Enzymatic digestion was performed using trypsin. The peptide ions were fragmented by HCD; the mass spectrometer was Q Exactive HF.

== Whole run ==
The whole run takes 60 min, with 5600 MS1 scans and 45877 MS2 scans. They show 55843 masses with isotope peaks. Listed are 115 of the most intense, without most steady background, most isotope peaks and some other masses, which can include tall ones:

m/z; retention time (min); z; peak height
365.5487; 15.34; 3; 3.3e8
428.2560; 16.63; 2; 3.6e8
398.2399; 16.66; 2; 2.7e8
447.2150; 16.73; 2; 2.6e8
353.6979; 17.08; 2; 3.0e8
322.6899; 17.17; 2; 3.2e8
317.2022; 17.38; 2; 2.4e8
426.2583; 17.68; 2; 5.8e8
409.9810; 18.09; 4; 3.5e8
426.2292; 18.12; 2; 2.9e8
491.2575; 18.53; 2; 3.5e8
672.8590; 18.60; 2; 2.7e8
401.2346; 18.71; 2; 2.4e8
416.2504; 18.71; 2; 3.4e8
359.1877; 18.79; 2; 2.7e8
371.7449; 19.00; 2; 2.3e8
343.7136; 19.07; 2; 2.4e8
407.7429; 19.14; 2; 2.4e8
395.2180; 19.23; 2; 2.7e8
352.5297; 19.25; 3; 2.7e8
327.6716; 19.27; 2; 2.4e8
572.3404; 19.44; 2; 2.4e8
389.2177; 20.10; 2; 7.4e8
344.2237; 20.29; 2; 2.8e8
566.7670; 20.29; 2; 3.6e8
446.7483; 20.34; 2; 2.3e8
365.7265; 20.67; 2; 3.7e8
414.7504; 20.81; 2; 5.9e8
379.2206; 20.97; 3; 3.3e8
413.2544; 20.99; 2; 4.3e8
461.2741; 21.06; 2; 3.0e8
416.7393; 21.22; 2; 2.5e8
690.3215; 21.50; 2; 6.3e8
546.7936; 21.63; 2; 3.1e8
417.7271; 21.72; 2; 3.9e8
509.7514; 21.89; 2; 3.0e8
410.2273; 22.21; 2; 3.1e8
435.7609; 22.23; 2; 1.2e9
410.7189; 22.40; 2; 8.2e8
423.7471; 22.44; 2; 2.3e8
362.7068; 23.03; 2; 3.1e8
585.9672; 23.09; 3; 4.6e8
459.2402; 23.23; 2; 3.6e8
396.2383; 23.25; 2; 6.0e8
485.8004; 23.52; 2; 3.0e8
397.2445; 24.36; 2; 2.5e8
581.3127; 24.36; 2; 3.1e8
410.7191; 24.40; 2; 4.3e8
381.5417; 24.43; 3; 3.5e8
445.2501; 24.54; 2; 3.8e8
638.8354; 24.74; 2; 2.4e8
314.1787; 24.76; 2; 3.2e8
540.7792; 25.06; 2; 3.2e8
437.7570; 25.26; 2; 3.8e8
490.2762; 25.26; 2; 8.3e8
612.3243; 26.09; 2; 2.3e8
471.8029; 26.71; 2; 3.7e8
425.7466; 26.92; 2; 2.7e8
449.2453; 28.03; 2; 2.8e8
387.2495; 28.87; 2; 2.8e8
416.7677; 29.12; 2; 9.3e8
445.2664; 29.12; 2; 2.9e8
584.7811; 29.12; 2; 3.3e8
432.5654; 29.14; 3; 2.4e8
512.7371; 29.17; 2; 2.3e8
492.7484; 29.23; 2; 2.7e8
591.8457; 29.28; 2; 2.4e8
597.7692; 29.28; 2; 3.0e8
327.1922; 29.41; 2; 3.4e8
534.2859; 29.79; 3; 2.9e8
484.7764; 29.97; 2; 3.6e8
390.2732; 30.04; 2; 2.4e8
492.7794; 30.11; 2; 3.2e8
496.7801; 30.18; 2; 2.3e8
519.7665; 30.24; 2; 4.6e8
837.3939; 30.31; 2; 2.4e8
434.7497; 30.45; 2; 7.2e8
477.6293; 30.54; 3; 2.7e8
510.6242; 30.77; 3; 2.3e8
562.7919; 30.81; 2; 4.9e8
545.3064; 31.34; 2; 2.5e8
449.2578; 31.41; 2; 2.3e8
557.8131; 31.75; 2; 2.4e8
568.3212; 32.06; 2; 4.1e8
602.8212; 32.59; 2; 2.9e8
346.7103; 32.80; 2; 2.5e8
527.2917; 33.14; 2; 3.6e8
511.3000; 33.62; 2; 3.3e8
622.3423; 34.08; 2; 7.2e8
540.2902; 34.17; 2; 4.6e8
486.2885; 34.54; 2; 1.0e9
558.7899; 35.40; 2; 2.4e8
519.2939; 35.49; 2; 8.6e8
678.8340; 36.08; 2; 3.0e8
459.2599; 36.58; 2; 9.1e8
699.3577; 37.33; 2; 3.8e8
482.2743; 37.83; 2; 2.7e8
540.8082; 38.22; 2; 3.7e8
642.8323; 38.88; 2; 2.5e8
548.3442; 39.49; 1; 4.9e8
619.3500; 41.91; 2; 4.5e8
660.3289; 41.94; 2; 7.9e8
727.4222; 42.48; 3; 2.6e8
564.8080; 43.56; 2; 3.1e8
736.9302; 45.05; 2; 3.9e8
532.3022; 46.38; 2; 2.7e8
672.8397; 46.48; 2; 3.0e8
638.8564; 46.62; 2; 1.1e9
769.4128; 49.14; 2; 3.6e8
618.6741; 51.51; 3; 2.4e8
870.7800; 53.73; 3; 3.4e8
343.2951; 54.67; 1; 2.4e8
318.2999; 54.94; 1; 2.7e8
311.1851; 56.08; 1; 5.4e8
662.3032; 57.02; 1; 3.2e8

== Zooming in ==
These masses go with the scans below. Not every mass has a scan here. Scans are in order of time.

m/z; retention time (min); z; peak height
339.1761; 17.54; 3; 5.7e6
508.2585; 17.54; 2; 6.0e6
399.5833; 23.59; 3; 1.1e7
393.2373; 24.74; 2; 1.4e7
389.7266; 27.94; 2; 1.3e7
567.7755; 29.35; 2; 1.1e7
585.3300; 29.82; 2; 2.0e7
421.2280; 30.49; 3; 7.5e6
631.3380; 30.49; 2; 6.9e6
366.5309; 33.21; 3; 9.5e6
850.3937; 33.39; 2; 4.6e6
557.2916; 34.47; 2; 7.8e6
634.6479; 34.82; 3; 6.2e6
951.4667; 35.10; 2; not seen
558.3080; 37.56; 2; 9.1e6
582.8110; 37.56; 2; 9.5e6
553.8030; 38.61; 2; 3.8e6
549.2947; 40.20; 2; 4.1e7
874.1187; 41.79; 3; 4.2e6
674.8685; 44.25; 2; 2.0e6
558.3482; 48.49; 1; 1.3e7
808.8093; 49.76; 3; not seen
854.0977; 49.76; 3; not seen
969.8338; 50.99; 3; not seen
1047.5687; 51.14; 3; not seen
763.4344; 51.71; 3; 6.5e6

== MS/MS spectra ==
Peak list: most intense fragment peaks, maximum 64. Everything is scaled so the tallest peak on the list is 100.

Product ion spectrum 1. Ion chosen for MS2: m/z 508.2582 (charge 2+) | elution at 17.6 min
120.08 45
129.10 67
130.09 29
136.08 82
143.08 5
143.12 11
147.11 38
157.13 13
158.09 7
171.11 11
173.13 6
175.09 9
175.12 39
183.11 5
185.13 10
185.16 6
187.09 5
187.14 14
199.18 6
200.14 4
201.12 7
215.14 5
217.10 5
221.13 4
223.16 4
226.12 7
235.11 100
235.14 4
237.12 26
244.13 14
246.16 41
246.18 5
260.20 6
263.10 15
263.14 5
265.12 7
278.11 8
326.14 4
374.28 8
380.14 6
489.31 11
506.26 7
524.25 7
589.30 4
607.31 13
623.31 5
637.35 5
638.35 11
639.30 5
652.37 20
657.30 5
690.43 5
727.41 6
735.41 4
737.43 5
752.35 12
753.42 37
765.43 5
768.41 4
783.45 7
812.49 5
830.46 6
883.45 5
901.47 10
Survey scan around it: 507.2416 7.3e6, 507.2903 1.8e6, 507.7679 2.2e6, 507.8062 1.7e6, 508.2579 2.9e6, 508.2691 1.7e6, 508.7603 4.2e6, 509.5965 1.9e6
Likeliest peptide: DFTYDKVK
ID confidence: 0.99
Could also be: -
Assignments: {"147.11": "y1", "246.18": "y2", "374.28": "y3", "489.31": "y4", "652.37": "y5", "753.42": "y6", "263.10": "b2", "129.10": "y1-H2O", "130.09": "y1-NH3", "735.41": "y6-H2O", "235.11": "a2", "237.12": "int(TY-CO)", "244.13": "int(DK)", "265.12": "int(TY)", "380.14": "int(TYD)", "506.26": "int(YDKV)", "120.08": "imm. F", "136.08": "imm. Y"}

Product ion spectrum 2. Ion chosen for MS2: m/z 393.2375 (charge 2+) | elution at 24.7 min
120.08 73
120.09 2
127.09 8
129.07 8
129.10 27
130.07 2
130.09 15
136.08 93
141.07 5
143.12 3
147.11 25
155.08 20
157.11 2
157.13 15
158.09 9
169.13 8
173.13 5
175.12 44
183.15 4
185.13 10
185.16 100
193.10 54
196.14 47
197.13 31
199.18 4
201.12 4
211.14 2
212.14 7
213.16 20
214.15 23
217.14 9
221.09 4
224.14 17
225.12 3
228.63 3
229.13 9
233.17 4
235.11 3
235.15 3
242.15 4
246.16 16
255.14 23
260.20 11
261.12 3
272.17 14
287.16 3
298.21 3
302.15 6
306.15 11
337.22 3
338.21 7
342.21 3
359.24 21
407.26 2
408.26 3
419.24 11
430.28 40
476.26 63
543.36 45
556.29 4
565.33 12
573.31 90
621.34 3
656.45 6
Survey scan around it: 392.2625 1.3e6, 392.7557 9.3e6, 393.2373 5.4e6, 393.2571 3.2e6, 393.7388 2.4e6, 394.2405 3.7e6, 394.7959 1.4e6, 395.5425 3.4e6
Likeliest peptide: IVPGFPR
ID confidence: 0.98
Could also be: -
Assignments: {"175.12": "y1", "272.17": "y2", "419.24": "y3", "476.26": "y4", "573.31": "y5", "287.16": "y5++", "213.16": "b2", "157.11": "y1-H2O", "158.09": "y1-NH3", "255.14": "y2-NH3", "556.29": "y5-NH3", "185.16": "a2", "127.09": "int(PG-CO)", "155.08": "int(PG)", "169.13": "int(VP-CO)", "197.13": "int(VP)", "302.15": "int(PGF)", "120.08": "imm. F"}

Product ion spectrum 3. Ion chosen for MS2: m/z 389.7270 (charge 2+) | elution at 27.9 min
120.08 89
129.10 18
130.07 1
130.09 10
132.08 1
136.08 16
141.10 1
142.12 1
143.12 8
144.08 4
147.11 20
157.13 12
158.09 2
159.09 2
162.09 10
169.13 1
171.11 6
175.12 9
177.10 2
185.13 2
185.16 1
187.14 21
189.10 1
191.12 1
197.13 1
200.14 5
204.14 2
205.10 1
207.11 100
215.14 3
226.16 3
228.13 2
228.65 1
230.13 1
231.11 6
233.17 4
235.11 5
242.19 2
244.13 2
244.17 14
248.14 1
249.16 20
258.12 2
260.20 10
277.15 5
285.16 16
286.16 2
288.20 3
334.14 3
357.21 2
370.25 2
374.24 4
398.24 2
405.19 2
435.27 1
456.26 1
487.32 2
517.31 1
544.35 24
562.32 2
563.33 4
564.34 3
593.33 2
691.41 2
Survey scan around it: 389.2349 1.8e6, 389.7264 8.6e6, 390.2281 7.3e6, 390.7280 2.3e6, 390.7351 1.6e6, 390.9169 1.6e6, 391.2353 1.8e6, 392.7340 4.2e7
Likeliest peptide: SFGLNLK
ID confidence: 0.95
Could also be: -
Assignments: {"147.11": "y1", "260.20": "y2", "374.24": "y3", "487.32": "y4", "244.17": "y4++", "544.35": "y5", "691.41": "y6", "235.11": "b2", "129.10": "y1-H2O", "130.09": "y1-NH3", "242.19": "y2-H2O", "357.21": "y3-NH3", "207.11": "a2", "143.12": "int(GL-CO)", "171.11": "int(GL)", "177.10": "int(FG-CO)", "200.14": "int(LN-CO)", "205.10": "int(FG)", "228.13": "int(LN)", "285.16": "int(GLN)", "398.24": "int(GLNL)", "120.08": "imm. F"}

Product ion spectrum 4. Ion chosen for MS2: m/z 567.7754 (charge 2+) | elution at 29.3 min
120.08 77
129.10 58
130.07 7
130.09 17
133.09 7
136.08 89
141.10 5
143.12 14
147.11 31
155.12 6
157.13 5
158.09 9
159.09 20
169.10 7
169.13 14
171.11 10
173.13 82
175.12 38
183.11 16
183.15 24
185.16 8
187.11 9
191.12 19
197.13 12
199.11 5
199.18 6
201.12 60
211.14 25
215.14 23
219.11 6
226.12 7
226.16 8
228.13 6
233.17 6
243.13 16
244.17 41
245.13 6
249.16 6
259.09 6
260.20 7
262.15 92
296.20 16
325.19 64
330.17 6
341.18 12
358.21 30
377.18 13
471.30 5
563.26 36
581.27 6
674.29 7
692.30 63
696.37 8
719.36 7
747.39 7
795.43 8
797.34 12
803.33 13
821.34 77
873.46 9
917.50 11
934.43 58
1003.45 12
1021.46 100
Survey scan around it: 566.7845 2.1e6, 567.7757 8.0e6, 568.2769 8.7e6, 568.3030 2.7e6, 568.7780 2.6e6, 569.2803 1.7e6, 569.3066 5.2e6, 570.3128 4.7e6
Likeliest peptide: ISLEEWDSR
ID confidence: 0.99
Could also be: -
Assignments: {"175.12": "y1", "262.15": "y2", "377.18": "y3", "563.26": "y4", "692.30": "y5", "821.34": "y6", "934.43": "y7", "1021.46": "y8", "201.12": "b2", "158.09": "y1-NH3", "245.13": "y2-NH3", "674.29": "y5-H2O", "803.33": "y6-H2O", "1003.45": "y8-H2O", "183.11": "b2-H2O", "296.20": "b3-H2O", "173.13": "a2", "215.14": "int(LE-CO)", "243.13": "int(LE)", "259.09": "int(EE)", "330.17": "int(SLE)", "159.09": "imm. W"}

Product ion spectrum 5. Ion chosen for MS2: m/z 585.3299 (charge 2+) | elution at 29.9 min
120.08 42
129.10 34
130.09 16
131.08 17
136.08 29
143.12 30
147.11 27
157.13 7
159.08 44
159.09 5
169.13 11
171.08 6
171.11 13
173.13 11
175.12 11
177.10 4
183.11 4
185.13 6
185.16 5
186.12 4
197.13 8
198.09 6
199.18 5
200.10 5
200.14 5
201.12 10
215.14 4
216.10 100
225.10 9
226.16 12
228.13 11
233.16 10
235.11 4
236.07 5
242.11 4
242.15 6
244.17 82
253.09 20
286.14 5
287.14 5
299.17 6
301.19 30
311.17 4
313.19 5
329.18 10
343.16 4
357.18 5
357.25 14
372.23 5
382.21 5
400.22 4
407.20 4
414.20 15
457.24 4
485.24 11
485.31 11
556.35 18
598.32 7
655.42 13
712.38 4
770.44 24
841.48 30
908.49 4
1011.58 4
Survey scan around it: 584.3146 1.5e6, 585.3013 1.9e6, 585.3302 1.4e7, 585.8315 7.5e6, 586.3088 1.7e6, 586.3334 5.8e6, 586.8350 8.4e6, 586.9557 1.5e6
Likeliest peptide: TGGLADVAGALPK
ID confidence: 0.99
Could also be: -
Assignments: {"147.11": "y1", "244.17": "y2", "357.25": "y3", "485.31": "y5", "556.35": "y6", "655.42": "y7", "770.44": "y8", "841.48": "y9", "1011.58": "y11", "159.08": "b2", "216.10": "b3", "329.18": "b4", "400.22": "b5", "129.10": "y1-H2O", "130.09": "y1-NH3", "226.16": "y2-H2O", "198.09": "b3-H2O", "311.17": "b4-H2O", "382.21": "b5-H2O", "908.49": "b11-H2O", "131.08": "a2", "301.19": "a4", "372.23": "a5", "143.12": "int(GL-CO)", "157.13": "int(LA-CO)", "171.11": "int(GL)", "185.13": "int(LA)", "200.10": "int(AGA)", "228.13": "int(GGL)", "242.15": "int(GLA)", "286.14": "int(ADV)", "299.17": "int(GGLA)", "313.19": "int(AGAL)", "343.16": "int(DVAG)", "357.18": "int(GLAD)"}

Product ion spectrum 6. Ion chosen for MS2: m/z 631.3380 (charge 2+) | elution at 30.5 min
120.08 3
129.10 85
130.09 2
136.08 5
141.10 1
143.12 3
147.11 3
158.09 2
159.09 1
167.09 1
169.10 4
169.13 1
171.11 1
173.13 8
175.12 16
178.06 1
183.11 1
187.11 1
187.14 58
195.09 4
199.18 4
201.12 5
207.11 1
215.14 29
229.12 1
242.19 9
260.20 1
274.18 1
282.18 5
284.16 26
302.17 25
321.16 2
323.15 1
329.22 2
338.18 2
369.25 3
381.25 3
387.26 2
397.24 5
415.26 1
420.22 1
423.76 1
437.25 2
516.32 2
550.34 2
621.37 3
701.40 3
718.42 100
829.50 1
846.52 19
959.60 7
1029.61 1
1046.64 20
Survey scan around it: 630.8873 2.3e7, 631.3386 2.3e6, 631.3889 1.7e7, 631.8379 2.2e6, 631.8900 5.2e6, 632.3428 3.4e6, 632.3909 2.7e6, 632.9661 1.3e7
Likeliest peptide: GHQLAFGSFGIK
ID confidence: 0.90
Could also be: -
Assignments: {"147.11": "y1", "260.20": "y2", "195.09": "b2", "323.15": "b3", "129.10": "y1-H2O", "130.09": "y1-NH3", "242.19": "y2-H2O", "167.09": "a2", "120.08": "imm. F"}

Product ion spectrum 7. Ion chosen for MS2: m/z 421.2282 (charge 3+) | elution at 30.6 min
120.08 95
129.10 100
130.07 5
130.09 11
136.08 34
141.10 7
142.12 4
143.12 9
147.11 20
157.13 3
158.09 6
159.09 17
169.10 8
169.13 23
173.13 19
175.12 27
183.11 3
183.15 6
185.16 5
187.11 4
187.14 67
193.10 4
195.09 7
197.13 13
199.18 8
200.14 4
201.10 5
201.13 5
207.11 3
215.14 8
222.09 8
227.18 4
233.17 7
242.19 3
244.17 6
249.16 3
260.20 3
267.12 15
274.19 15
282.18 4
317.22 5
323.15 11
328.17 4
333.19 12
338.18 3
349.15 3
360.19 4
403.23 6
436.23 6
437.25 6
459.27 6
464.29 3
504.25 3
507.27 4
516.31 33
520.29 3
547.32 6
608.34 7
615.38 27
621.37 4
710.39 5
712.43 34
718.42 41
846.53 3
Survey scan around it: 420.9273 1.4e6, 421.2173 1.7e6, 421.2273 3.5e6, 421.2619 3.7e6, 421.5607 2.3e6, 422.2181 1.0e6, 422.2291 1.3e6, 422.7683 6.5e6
Same neutral mass as scan 6, at another charge and at about the same time. The peaks in common include scan 6's b2, b3, y1 and y2.
Likeliest peptide: GHQLAFGSFGIK
ID confidence: 0.99
Could also be: -
Assignments: {"147.11": "y1", "260.20": "y2", "317.22": "y3", "464.29": "y4", "608.34": "y6", "195.09": "b2", "323.15": "b3", "436.23": "b4", "507.27": "b5", "129.10": "y1-H2O", "130.09": "y1-NH3", "242.19": "y2-H2O", "349.15": "int(GSFG)", "120.08": "imm. F"}

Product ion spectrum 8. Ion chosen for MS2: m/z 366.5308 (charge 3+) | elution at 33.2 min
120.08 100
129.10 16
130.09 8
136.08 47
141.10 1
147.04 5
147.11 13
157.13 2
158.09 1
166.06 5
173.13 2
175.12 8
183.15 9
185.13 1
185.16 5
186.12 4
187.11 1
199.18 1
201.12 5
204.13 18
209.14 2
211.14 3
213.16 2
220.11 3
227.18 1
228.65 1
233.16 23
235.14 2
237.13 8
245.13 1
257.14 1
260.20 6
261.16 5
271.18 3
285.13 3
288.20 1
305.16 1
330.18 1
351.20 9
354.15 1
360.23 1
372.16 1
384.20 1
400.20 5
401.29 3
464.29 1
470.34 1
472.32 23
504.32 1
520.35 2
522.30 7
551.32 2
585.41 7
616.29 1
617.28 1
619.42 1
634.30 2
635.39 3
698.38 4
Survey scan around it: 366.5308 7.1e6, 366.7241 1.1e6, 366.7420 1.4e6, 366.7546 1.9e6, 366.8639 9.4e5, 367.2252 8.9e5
Likeliest peptide: YVHFSLFGK
ID confidence: 0.99
Could also be: -
Assignments: {"147.11": "y1", "204.13": "y2", "351.20": "y3", "464.29": "y4", "551.32": "y5", "698.38": "y6", "400.20": "b3", "634.30": "b5", "129.10": "y1-H2O", "130.09": "y1-NH3", "186.12": "y2-H2O", "187.11": "y2-NH3", "245.13": "b2-H2O", "616.29": "b5-H2O", "235.14": "a2", "173.13": "int(SL-CO)", "201.12": "int(SL)", "209.14": "int(VH-CO)", "233.16": "int(LF-CO)", "237.13": "int(VH)", "257.14": "int(HF-CO)", "261.16": "int(LF)", "285.13": "int(HF)", "354.15": "int(HFS-H2O)", "372.16": "int(HFS)", "384.20": "int(VHF)", "120.08": "imm. F", "136.08": "imm. Y"}

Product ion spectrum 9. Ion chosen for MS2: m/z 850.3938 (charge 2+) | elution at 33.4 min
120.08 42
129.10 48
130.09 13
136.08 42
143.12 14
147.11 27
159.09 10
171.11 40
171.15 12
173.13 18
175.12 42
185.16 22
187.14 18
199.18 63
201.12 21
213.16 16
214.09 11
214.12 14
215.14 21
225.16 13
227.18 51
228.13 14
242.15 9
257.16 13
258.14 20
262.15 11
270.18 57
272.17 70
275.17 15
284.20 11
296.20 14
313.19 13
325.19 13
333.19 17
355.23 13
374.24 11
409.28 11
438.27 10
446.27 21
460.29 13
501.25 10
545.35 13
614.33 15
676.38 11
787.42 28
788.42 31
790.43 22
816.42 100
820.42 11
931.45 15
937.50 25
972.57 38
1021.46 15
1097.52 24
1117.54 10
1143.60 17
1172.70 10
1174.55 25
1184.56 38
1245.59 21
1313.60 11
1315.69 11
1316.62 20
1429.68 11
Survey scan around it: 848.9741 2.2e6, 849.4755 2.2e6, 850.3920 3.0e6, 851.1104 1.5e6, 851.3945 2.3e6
Likeliest peptide: LGTDESC(+57.02)FNMVLASR
ID confidence: 0.99
Could also be: -
Assignments: {"175.12": "y1", "262.15": "y2", "333.19": "y3", "446.27": "y4", "545.35": "y5", "676.38": "y6", "790.43": "y7", "937.50": "y8", "1097.52": "y9", "1184.56": "y10", "1313.60": "y11", "171.11": "b2", "143.12": "a2", "284.20": "int(VLA)", "120.08": "imm. F"}

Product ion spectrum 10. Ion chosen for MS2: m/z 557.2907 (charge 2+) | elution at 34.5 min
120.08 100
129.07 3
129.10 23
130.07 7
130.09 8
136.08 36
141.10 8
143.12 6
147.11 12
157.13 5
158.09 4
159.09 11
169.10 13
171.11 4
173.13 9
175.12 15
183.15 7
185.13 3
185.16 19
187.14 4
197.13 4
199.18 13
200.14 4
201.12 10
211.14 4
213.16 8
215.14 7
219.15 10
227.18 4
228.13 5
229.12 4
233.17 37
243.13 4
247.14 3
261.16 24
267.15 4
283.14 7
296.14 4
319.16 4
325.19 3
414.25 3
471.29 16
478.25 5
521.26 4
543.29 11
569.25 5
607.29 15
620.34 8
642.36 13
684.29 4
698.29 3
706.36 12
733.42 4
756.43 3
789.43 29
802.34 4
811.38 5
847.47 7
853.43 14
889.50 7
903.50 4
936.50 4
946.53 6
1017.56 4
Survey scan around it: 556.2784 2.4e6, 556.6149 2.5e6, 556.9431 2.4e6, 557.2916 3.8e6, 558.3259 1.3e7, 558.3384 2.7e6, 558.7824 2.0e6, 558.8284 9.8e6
Likeliest peptide: IFFVEVM(+15.99)GR
ID confidence: 0.50
Could also be: LFFVEVM(+15.99)GR (prob. 0.50)
I/L variants: identical fragment masses.
Assignments, taking the likeliest candidate: {"175.12": "y1", "478.25": "y4", "607.29": "y5", "706.36": "y6", "853.43": "y7", "261.16": "b2", "158.09": "y1-NH3", "414.25": "y4-CH4SO", "543.29": "y5-CH4SO", "642.36": "y6-CH4SO", "789.43": "y7-CH4SO", "936.50": "y8-CH4SO", "233.17": "a2", "120.08": "imm. F"}

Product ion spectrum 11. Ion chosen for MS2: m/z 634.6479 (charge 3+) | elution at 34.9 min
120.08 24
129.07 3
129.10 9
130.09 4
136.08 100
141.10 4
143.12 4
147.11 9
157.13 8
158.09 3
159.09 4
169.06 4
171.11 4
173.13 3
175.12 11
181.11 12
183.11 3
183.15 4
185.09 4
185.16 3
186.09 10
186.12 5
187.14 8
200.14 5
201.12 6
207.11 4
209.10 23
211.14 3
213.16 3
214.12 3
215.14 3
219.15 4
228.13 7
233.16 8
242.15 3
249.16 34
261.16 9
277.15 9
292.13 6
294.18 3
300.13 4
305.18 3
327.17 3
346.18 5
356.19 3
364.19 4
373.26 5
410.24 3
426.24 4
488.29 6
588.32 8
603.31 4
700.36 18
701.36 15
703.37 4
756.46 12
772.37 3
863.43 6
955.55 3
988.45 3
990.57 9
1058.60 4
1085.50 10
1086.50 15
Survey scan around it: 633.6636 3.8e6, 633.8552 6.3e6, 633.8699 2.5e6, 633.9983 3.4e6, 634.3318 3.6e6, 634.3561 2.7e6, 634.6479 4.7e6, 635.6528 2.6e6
Likeliest peptide: GQNLLGYYQYPDDVVR picked at isotope +2
ID confidence: 0.99
Could also be: -
Assignments: {"175.12": "y1", "373.26": "y3", "488.29": "y4", "603.31": "y5", "700.36": "y6", "863.43": "y7", "186.09": "b2", "300.13": "b3", "169.06": "b2-NH3", "158.09": "a2", "356.19": "int(QNL)", "136.08": "imm. Y"}

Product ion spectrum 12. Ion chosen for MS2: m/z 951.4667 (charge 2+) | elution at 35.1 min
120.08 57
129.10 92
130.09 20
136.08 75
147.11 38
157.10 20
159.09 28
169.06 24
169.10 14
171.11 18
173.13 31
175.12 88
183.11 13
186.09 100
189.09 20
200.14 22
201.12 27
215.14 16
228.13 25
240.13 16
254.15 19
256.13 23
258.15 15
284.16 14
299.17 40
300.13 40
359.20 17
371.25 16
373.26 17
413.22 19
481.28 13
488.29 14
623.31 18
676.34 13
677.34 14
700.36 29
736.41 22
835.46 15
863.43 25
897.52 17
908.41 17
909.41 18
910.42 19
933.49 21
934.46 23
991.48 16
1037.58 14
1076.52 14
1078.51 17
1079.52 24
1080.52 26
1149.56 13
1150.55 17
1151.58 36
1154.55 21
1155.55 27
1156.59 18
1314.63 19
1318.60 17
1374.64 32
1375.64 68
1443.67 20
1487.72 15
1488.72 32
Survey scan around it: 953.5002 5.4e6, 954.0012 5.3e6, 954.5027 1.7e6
Likeliest peptide: GQNLLGYYQYPDDVVR picked at isotope +2
ID confidence: 0.99
Could also be: -
Assignments: {"175.12": "y1", "373.26": "y3", "488.29": "y4", "700.36": "y6", "863.43": "y7", "991.48": "y8", "1154.55": "y9", "1374.64": "y11", "1487.72": "y12", "186.09": "b2", "300.13": "b3", "413.22": "b4", "169.06": "b2-NH3", "136.08": "imm. Y", "1155.55": "y9 M+1", "1375.64": "y11 M+1", "1488.72": "y12 M+1"}

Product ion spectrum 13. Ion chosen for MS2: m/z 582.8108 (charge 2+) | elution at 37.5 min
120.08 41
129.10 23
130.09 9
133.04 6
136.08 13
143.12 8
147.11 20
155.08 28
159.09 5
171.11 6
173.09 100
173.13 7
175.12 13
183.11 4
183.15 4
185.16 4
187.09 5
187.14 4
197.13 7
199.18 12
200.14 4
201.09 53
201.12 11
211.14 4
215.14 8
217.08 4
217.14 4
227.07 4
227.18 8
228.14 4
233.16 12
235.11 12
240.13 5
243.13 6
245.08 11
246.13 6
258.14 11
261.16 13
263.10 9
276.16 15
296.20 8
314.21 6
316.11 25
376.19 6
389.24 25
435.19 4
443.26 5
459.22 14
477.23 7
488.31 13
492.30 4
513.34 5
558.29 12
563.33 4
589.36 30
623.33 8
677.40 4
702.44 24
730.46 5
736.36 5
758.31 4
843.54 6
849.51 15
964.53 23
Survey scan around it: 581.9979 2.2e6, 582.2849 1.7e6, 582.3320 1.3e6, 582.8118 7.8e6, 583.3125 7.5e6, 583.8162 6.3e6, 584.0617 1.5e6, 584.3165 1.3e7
Likeliest peptide: AEDFLTVLEK
ID confidence: 0.99
Could also be: -
Assignments: {"147.11": "y1", "276.16": "y2", "389.24": "y3", "488.31": "y4", "589.36": "y5", "702.44": "y6", "849.51": "y7", "964.53": "y8", "201.09": "b2", "316.11": "b3", "129.10": "y1-H2O", "130.09": "y1-NH3", "258.14": "y2-H2O", "173.09": "a2", "173.13": "int(TV-CO)", "183.11": "int(TV-H2O)", "187.14": "int(LT-CO)", "197.13": "int(LT-H2O)", "201.12": "int(TV)", "215.14": "int(LT)", "217.08": "int(ED-CO)", "227.07": "int(ED-H2O)", "233.16": "int(FL-CO)", "235.11": "int(DF-CO)", "243.13": "int(LE)", "245.08": "int(ED)", "261.16": "int(FL)", "263.10": "int(DF)", "296.20": "int(LTV-H2O)", "314.21": "int(LTV)", "376.19": "int(DFL)", "477.23": "int(DFLT)", "120.08": "imm. F"}

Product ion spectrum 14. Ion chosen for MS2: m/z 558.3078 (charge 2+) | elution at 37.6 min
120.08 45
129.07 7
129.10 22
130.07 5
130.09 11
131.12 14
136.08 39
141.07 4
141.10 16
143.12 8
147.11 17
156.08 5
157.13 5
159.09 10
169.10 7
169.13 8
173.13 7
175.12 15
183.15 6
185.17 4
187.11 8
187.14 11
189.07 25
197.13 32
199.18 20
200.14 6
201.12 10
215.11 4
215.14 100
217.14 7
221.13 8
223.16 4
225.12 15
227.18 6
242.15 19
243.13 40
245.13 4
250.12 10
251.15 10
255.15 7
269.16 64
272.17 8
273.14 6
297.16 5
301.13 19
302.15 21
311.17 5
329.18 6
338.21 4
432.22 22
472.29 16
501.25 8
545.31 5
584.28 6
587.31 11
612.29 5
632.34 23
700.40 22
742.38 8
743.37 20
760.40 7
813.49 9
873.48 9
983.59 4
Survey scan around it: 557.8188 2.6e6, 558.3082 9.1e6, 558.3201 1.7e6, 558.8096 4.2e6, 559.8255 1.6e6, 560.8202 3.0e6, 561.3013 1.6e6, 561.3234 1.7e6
Likeliest peptide: ELLQSIYHL
ID confidence: 0.99
Could also be: -
Assignments: {"269.16": "y2", "432.22": "y3", "545.31": "y4", "632.34": "y5", "760.40": "y6", "873.48": "y7", "243.13": "b2", "251.15": "y2-H2O", "742.38": "y6-H2O", "743.37": "y6-NH3", "225.12": "b2-H2O", "338.21": "b3-H2O", "215.14": "a2", "311.17": "int(LQS-H2O)", "329.18": "int(LQS)", "501.25": "int(SIYH)", "136.08": "imm. Y"}

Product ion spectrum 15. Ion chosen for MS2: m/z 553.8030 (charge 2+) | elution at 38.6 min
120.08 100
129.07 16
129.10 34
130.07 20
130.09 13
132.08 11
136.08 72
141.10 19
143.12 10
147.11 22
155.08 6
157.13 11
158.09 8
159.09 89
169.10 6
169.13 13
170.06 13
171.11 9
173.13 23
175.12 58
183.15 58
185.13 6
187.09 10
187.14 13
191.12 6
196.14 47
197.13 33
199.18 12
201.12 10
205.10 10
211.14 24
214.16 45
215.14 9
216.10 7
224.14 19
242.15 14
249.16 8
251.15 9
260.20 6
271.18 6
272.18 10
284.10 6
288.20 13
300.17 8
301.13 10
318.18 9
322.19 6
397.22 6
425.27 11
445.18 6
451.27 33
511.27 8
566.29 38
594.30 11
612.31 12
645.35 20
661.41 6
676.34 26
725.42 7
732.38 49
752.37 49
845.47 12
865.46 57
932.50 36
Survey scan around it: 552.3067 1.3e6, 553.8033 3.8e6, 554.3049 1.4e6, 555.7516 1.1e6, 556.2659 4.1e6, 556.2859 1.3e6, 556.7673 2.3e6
Likeliest peptide: QILWDYLR
ID confidence: 0.99
Could also be: -
Assignments: {"175.12": "y1", "288.20": "y2", "451.27": "y3", "566.29": "y4", "752.37": "y5", "865.46": "y6", "242.15": "b2", "932.50": "b7", "158.09": "y1-NH3", "271.18": "y2-NH3", "224.14": "b2-H2O", "214.16": "a2", "136.08": "imm. Y", "159.09": "imm. W"}

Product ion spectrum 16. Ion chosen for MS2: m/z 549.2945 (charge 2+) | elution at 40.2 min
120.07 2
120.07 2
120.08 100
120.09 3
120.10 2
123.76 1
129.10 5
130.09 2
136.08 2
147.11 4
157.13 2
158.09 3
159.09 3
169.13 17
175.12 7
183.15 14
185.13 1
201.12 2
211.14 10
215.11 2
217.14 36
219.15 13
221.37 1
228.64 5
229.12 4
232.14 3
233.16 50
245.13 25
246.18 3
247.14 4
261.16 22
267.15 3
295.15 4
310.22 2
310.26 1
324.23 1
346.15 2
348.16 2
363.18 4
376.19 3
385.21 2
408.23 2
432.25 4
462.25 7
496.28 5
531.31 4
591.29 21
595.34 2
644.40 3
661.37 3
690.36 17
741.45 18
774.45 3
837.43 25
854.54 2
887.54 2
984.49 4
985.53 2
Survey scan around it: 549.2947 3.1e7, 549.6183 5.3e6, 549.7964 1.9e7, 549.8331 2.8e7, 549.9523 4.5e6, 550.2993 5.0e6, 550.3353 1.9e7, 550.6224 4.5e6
Likeliest peptide: IFFVEVMGR
ID confidence: 0.50
Could also be: LFFVEVMGR (prob. 0.50)
I/L variants: identical fragment masses.
Assignments, taking the likeliest candidate: {"175.12": "y1", "232.14": "y2", "363.18": "y3", "462.25": "y4", "591.29": "y5", "690.36": "y6", "837.43": "y7", "984.49": "y8", "261.16": "b2", "408.23": "b3", "158.09": "y1-NH3", "215.11": "y2-NH3", "346.15": "y3-NH3", "233.16": "a2", "201.12": "int(VE-CO)", "219.15": "int(FV-CO)", "229.12": "int(VE)", "247.14": "int(FV)", "267.15": "int(FF-CO)", "295.15": "int(FF)", "376.19": "int(FVE)", "120.08": "imm. F"}

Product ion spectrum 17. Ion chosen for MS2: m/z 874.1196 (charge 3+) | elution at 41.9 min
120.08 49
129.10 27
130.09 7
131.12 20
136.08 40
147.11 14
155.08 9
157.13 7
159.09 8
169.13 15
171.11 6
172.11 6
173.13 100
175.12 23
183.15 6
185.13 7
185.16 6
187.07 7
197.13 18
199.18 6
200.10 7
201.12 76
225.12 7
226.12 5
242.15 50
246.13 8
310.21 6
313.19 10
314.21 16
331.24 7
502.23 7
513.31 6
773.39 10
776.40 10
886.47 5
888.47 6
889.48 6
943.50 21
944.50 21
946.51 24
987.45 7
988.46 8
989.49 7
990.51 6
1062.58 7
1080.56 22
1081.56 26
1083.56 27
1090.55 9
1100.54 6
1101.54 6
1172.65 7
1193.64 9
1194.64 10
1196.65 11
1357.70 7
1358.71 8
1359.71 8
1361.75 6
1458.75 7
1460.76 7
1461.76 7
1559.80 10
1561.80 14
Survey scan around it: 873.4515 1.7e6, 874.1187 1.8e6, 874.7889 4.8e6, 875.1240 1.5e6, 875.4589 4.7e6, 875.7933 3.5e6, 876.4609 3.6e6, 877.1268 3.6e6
Likeliest peptide: SILQAEGFNVTTYIHGLGENANIR picked at isotope +3
ID confidence: 0.90
Could also be: -
Assignments: {"175.12": "y1", "773.39": "y7", "886.47": "y8", "943.50": "y9", "1080.56": "y10", "1193.64": "y11", "201.12": "b2", "314.21": "b3", "513.31": "b5", "173.13": "a2", "171.11": "int(GL)", "172.11": "int(QA-CO)", "187.07": "int(EG)", "200.10": "int(QA)", "242.15": "int(LQ)", "313.19": "int(LQA)", "120.08": "imm. F", "136.08": "imm. Y", "944.50": "y9 M+1", "1081.56": "y10 M+1", "1194.64": "y11 M+1"}

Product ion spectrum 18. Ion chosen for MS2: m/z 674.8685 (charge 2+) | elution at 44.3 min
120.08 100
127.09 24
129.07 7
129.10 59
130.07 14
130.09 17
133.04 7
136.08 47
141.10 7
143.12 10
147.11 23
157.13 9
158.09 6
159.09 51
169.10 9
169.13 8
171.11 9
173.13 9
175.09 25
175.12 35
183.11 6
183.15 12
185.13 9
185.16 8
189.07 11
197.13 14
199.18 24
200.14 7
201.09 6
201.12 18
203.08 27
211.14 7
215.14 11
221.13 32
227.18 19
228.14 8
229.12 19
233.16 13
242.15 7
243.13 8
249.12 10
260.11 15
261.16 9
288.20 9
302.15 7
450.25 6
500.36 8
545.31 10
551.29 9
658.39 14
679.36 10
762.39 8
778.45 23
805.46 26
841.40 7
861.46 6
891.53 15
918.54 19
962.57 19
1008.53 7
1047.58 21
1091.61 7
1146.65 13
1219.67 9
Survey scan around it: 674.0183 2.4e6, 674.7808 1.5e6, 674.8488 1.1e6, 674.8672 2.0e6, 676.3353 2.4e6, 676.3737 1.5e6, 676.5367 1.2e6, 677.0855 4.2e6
Likeliest peptide: AMVELFIQELR
ID confidence: 0.99
Could also be: -
Assignments: {"175.12": "y1", "288.20": "y2", "545.31": "y4", "658.39": "y5", "805.46": "y6", "918.54": "y7", "1047.58": "y8", "1146.65": "y9", "203.08": "b2", "302.15": "b3", "158.09": "y1-NH3", "175.09": "a2", "120.08": "imm. F"}

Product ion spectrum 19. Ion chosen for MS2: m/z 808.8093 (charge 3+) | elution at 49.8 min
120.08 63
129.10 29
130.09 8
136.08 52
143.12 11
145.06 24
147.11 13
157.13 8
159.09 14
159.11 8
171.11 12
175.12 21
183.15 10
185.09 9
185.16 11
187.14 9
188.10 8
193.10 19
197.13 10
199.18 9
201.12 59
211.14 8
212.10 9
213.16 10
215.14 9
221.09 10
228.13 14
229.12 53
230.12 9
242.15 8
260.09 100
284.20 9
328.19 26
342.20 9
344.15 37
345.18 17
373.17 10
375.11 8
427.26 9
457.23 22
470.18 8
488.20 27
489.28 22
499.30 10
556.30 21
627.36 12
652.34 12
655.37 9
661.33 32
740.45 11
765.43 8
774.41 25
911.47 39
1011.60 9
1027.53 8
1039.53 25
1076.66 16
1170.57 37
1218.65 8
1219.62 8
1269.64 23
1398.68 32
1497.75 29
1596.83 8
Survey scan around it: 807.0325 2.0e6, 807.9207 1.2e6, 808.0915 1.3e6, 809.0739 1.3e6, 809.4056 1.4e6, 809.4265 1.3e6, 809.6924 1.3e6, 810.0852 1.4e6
Likeliest peptide: QTGSLVPPHLGIVLSALLQGLPGR picked at isotope +1
ID confidence: 0.50
Could also be: -
Assignments: {"175.12": "y1", "499.30": "y5", "627.36": "y6", "740.45": "y7", "1011.60": "y10", "230.12": "b2", "212.10": "b2-H2O"}

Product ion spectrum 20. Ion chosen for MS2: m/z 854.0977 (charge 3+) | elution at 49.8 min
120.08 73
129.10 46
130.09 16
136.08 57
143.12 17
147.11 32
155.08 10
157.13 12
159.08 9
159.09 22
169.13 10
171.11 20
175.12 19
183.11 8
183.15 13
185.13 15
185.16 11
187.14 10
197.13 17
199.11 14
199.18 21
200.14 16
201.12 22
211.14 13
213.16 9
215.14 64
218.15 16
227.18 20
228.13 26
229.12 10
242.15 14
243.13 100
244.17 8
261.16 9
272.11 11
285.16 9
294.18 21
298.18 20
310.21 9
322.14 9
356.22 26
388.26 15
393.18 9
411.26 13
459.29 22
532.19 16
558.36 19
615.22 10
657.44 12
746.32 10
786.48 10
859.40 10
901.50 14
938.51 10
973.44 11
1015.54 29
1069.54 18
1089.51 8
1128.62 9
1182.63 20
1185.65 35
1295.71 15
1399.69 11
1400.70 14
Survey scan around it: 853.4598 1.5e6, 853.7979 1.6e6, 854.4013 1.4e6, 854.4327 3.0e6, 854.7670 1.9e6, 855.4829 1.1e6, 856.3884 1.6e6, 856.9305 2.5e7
Likeliest peptide: ASMPGMMDTILNLGLNDEVVAGLAK
ID confidence: 0.99
Could also be: -
Assignments: {"147.11": "y1", "218.15": "y2", "388.26": "y4", "459.29": "y5", "558.36": "y6", "657.44": "y7", "786.48": "y8", "901.50": "y9", "1015.54": "y10", "1128.62": "y11", "1185.65": "y12", "159.08": "b2", "129.10": "y1-H2O", "130.09": "y1-NH3", "200.14": "y2-H2O", "201.12": "y2-NH3", "272.11": "b3-H2O", "228.13": "int(VAG)", "242.15": "int(AGL)", "285.16": "int(NLG)", "532.19": "int(PGMMD)"}

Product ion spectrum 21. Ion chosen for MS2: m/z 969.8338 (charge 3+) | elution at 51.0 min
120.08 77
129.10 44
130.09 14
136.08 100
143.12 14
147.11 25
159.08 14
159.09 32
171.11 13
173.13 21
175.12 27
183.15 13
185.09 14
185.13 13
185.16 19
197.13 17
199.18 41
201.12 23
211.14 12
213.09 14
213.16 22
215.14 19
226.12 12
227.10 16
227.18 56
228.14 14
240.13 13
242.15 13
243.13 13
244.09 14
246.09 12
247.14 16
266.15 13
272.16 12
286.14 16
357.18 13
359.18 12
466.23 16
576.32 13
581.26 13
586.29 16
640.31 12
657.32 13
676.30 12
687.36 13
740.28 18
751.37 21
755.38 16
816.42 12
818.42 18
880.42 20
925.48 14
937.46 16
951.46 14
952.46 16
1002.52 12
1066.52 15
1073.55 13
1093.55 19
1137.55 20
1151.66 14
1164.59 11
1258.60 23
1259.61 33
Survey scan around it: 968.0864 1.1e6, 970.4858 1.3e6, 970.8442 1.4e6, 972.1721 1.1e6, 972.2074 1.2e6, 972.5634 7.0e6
Likeliest peptide: no reliable match

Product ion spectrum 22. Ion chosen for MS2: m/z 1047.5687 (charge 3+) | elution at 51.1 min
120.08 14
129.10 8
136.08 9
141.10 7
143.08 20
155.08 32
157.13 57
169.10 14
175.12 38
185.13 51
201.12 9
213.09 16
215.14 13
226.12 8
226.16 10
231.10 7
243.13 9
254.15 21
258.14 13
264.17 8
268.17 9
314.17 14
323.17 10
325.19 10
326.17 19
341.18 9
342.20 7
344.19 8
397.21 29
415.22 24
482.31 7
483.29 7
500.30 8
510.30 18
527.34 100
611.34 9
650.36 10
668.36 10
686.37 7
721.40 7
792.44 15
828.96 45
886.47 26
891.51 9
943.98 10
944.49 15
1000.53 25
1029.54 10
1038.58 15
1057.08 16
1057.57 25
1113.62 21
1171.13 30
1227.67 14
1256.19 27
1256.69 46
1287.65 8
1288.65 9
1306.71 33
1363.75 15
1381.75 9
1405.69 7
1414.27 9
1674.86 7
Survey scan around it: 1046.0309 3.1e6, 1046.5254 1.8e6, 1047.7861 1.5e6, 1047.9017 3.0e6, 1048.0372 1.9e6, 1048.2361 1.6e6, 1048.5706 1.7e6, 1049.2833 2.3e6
Likeliest peptide: ALETLTGIDLIIDDTPEAVILSGFDPVRR picked at isotope +1
ID confidence: 0.99
Could also be: -
Assignments: {"175.12": "y1", "527.34": "y4", "264.17": "y4++", "828.96": "y15++", "886.47": "y16++", "943.98": "y17++", "1000.53": "y18++", "1057.08": "y19++", "1113.62": "y20++", "1171.13": "y21++", "1227.67": "y22++", "1256.19": "y23++", "1306.71": "y24++", "185.13": "b2", "314.17": "b3", "415.22": "b4", "686.37": "b7", "1029.54": "y9-NH3", "721.40": "y13-NH3++", "397.21": "b4-H2O", "510.30": "b5-H2O", "611.34": "b6-H2O", "668.36": "b7-H2O", "157.13": "a2", "201.12": "int(LS)", "213.09": "int(DP)", "215.14": "int(TL)", "243.13": "int(LE)", "258.14": "int(LSG)", "326.17": "int(LET-H2O)", "342.20": "int(IDL)", "344.19": "int(LET)", "120.08": "imm. F", "944.49": "y17++ M+1", "1256.69": "y23++ M+1"}

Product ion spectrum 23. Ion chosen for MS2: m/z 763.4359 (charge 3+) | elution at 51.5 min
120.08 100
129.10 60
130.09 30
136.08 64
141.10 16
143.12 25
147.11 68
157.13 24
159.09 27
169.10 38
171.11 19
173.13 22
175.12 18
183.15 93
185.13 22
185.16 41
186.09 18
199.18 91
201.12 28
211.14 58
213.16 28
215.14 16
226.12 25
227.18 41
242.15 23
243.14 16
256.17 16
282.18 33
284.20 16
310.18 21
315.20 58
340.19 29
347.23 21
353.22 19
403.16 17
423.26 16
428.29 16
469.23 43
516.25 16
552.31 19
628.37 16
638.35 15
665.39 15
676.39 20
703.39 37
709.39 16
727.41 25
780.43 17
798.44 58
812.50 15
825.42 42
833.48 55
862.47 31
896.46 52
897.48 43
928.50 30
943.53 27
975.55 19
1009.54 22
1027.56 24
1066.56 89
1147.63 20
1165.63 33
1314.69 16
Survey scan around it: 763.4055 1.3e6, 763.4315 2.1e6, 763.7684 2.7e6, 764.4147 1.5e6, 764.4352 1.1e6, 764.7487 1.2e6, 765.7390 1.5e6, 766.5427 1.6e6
Likeliest peptide: FPLTMLPQVISNIAQTSVSLK picked at isotope +1
ID confidence: 0.75
Could also be: -
Assignments: {"147.11": "y1", "347.23": "y3", "833.48": "y8", "1147.63": "y11", "703.39": "b6", "928.50": "b8", "1027.56": "b9", "129.10": "y1-H2O", "130.09": "y1-NH3", "428.29": "y4-H2O", "215.14": "y4-NH3++", "120.08": "imm. F"}

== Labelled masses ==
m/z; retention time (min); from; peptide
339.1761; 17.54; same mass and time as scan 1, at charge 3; DFTYDKVK
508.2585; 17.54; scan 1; DFTYDKVK
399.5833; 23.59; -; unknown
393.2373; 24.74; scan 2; IVPGFPR
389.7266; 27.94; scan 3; SFGLNLK
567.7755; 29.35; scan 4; ISLEEWDSR
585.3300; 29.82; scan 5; TGGLADVAGALPK
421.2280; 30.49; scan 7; GHQLAFGSFGIK
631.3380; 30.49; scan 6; GHQLAFGSFGIK
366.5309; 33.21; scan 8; YVHFSLFGK
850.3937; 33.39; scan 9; LGTDESC(+57.02)FNMVLASR
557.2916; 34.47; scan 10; IFFVEVM(+15.99)GR (I or L uncertain)
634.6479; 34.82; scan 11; GQNLLGYYQYPDDVVR picked at isotope +2
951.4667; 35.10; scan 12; GQNLLGYYQYPDDVVR picked at isotope +2
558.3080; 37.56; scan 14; ELLQSIYHL
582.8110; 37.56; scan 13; AEDFLTVLEK
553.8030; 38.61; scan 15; QILWDYLR
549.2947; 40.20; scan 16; IFFVEVMGR (I or L uncertain)
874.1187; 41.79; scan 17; SILQAEGFNVTTYIHGLGENANIR picked at isotope +3
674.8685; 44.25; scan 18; AMVELFIQELR
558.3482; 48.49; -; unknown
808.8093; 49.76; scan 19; QTGSLVPPHLGIVLSALLQGLPGR picked at isotope +1 (uncertain)
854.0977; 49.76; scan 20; ASMPGMMDTILNLGLNDEVVAGLAK
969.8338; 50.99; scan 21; unknown
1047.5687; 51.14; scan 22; ALETLTGIDLIIDDTPEAVILSGFDPVRR picked at isotope +1
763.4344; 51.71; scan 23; FPLTMLPQVISNIAQTSVSLK picked at isotope +1 (uncertain)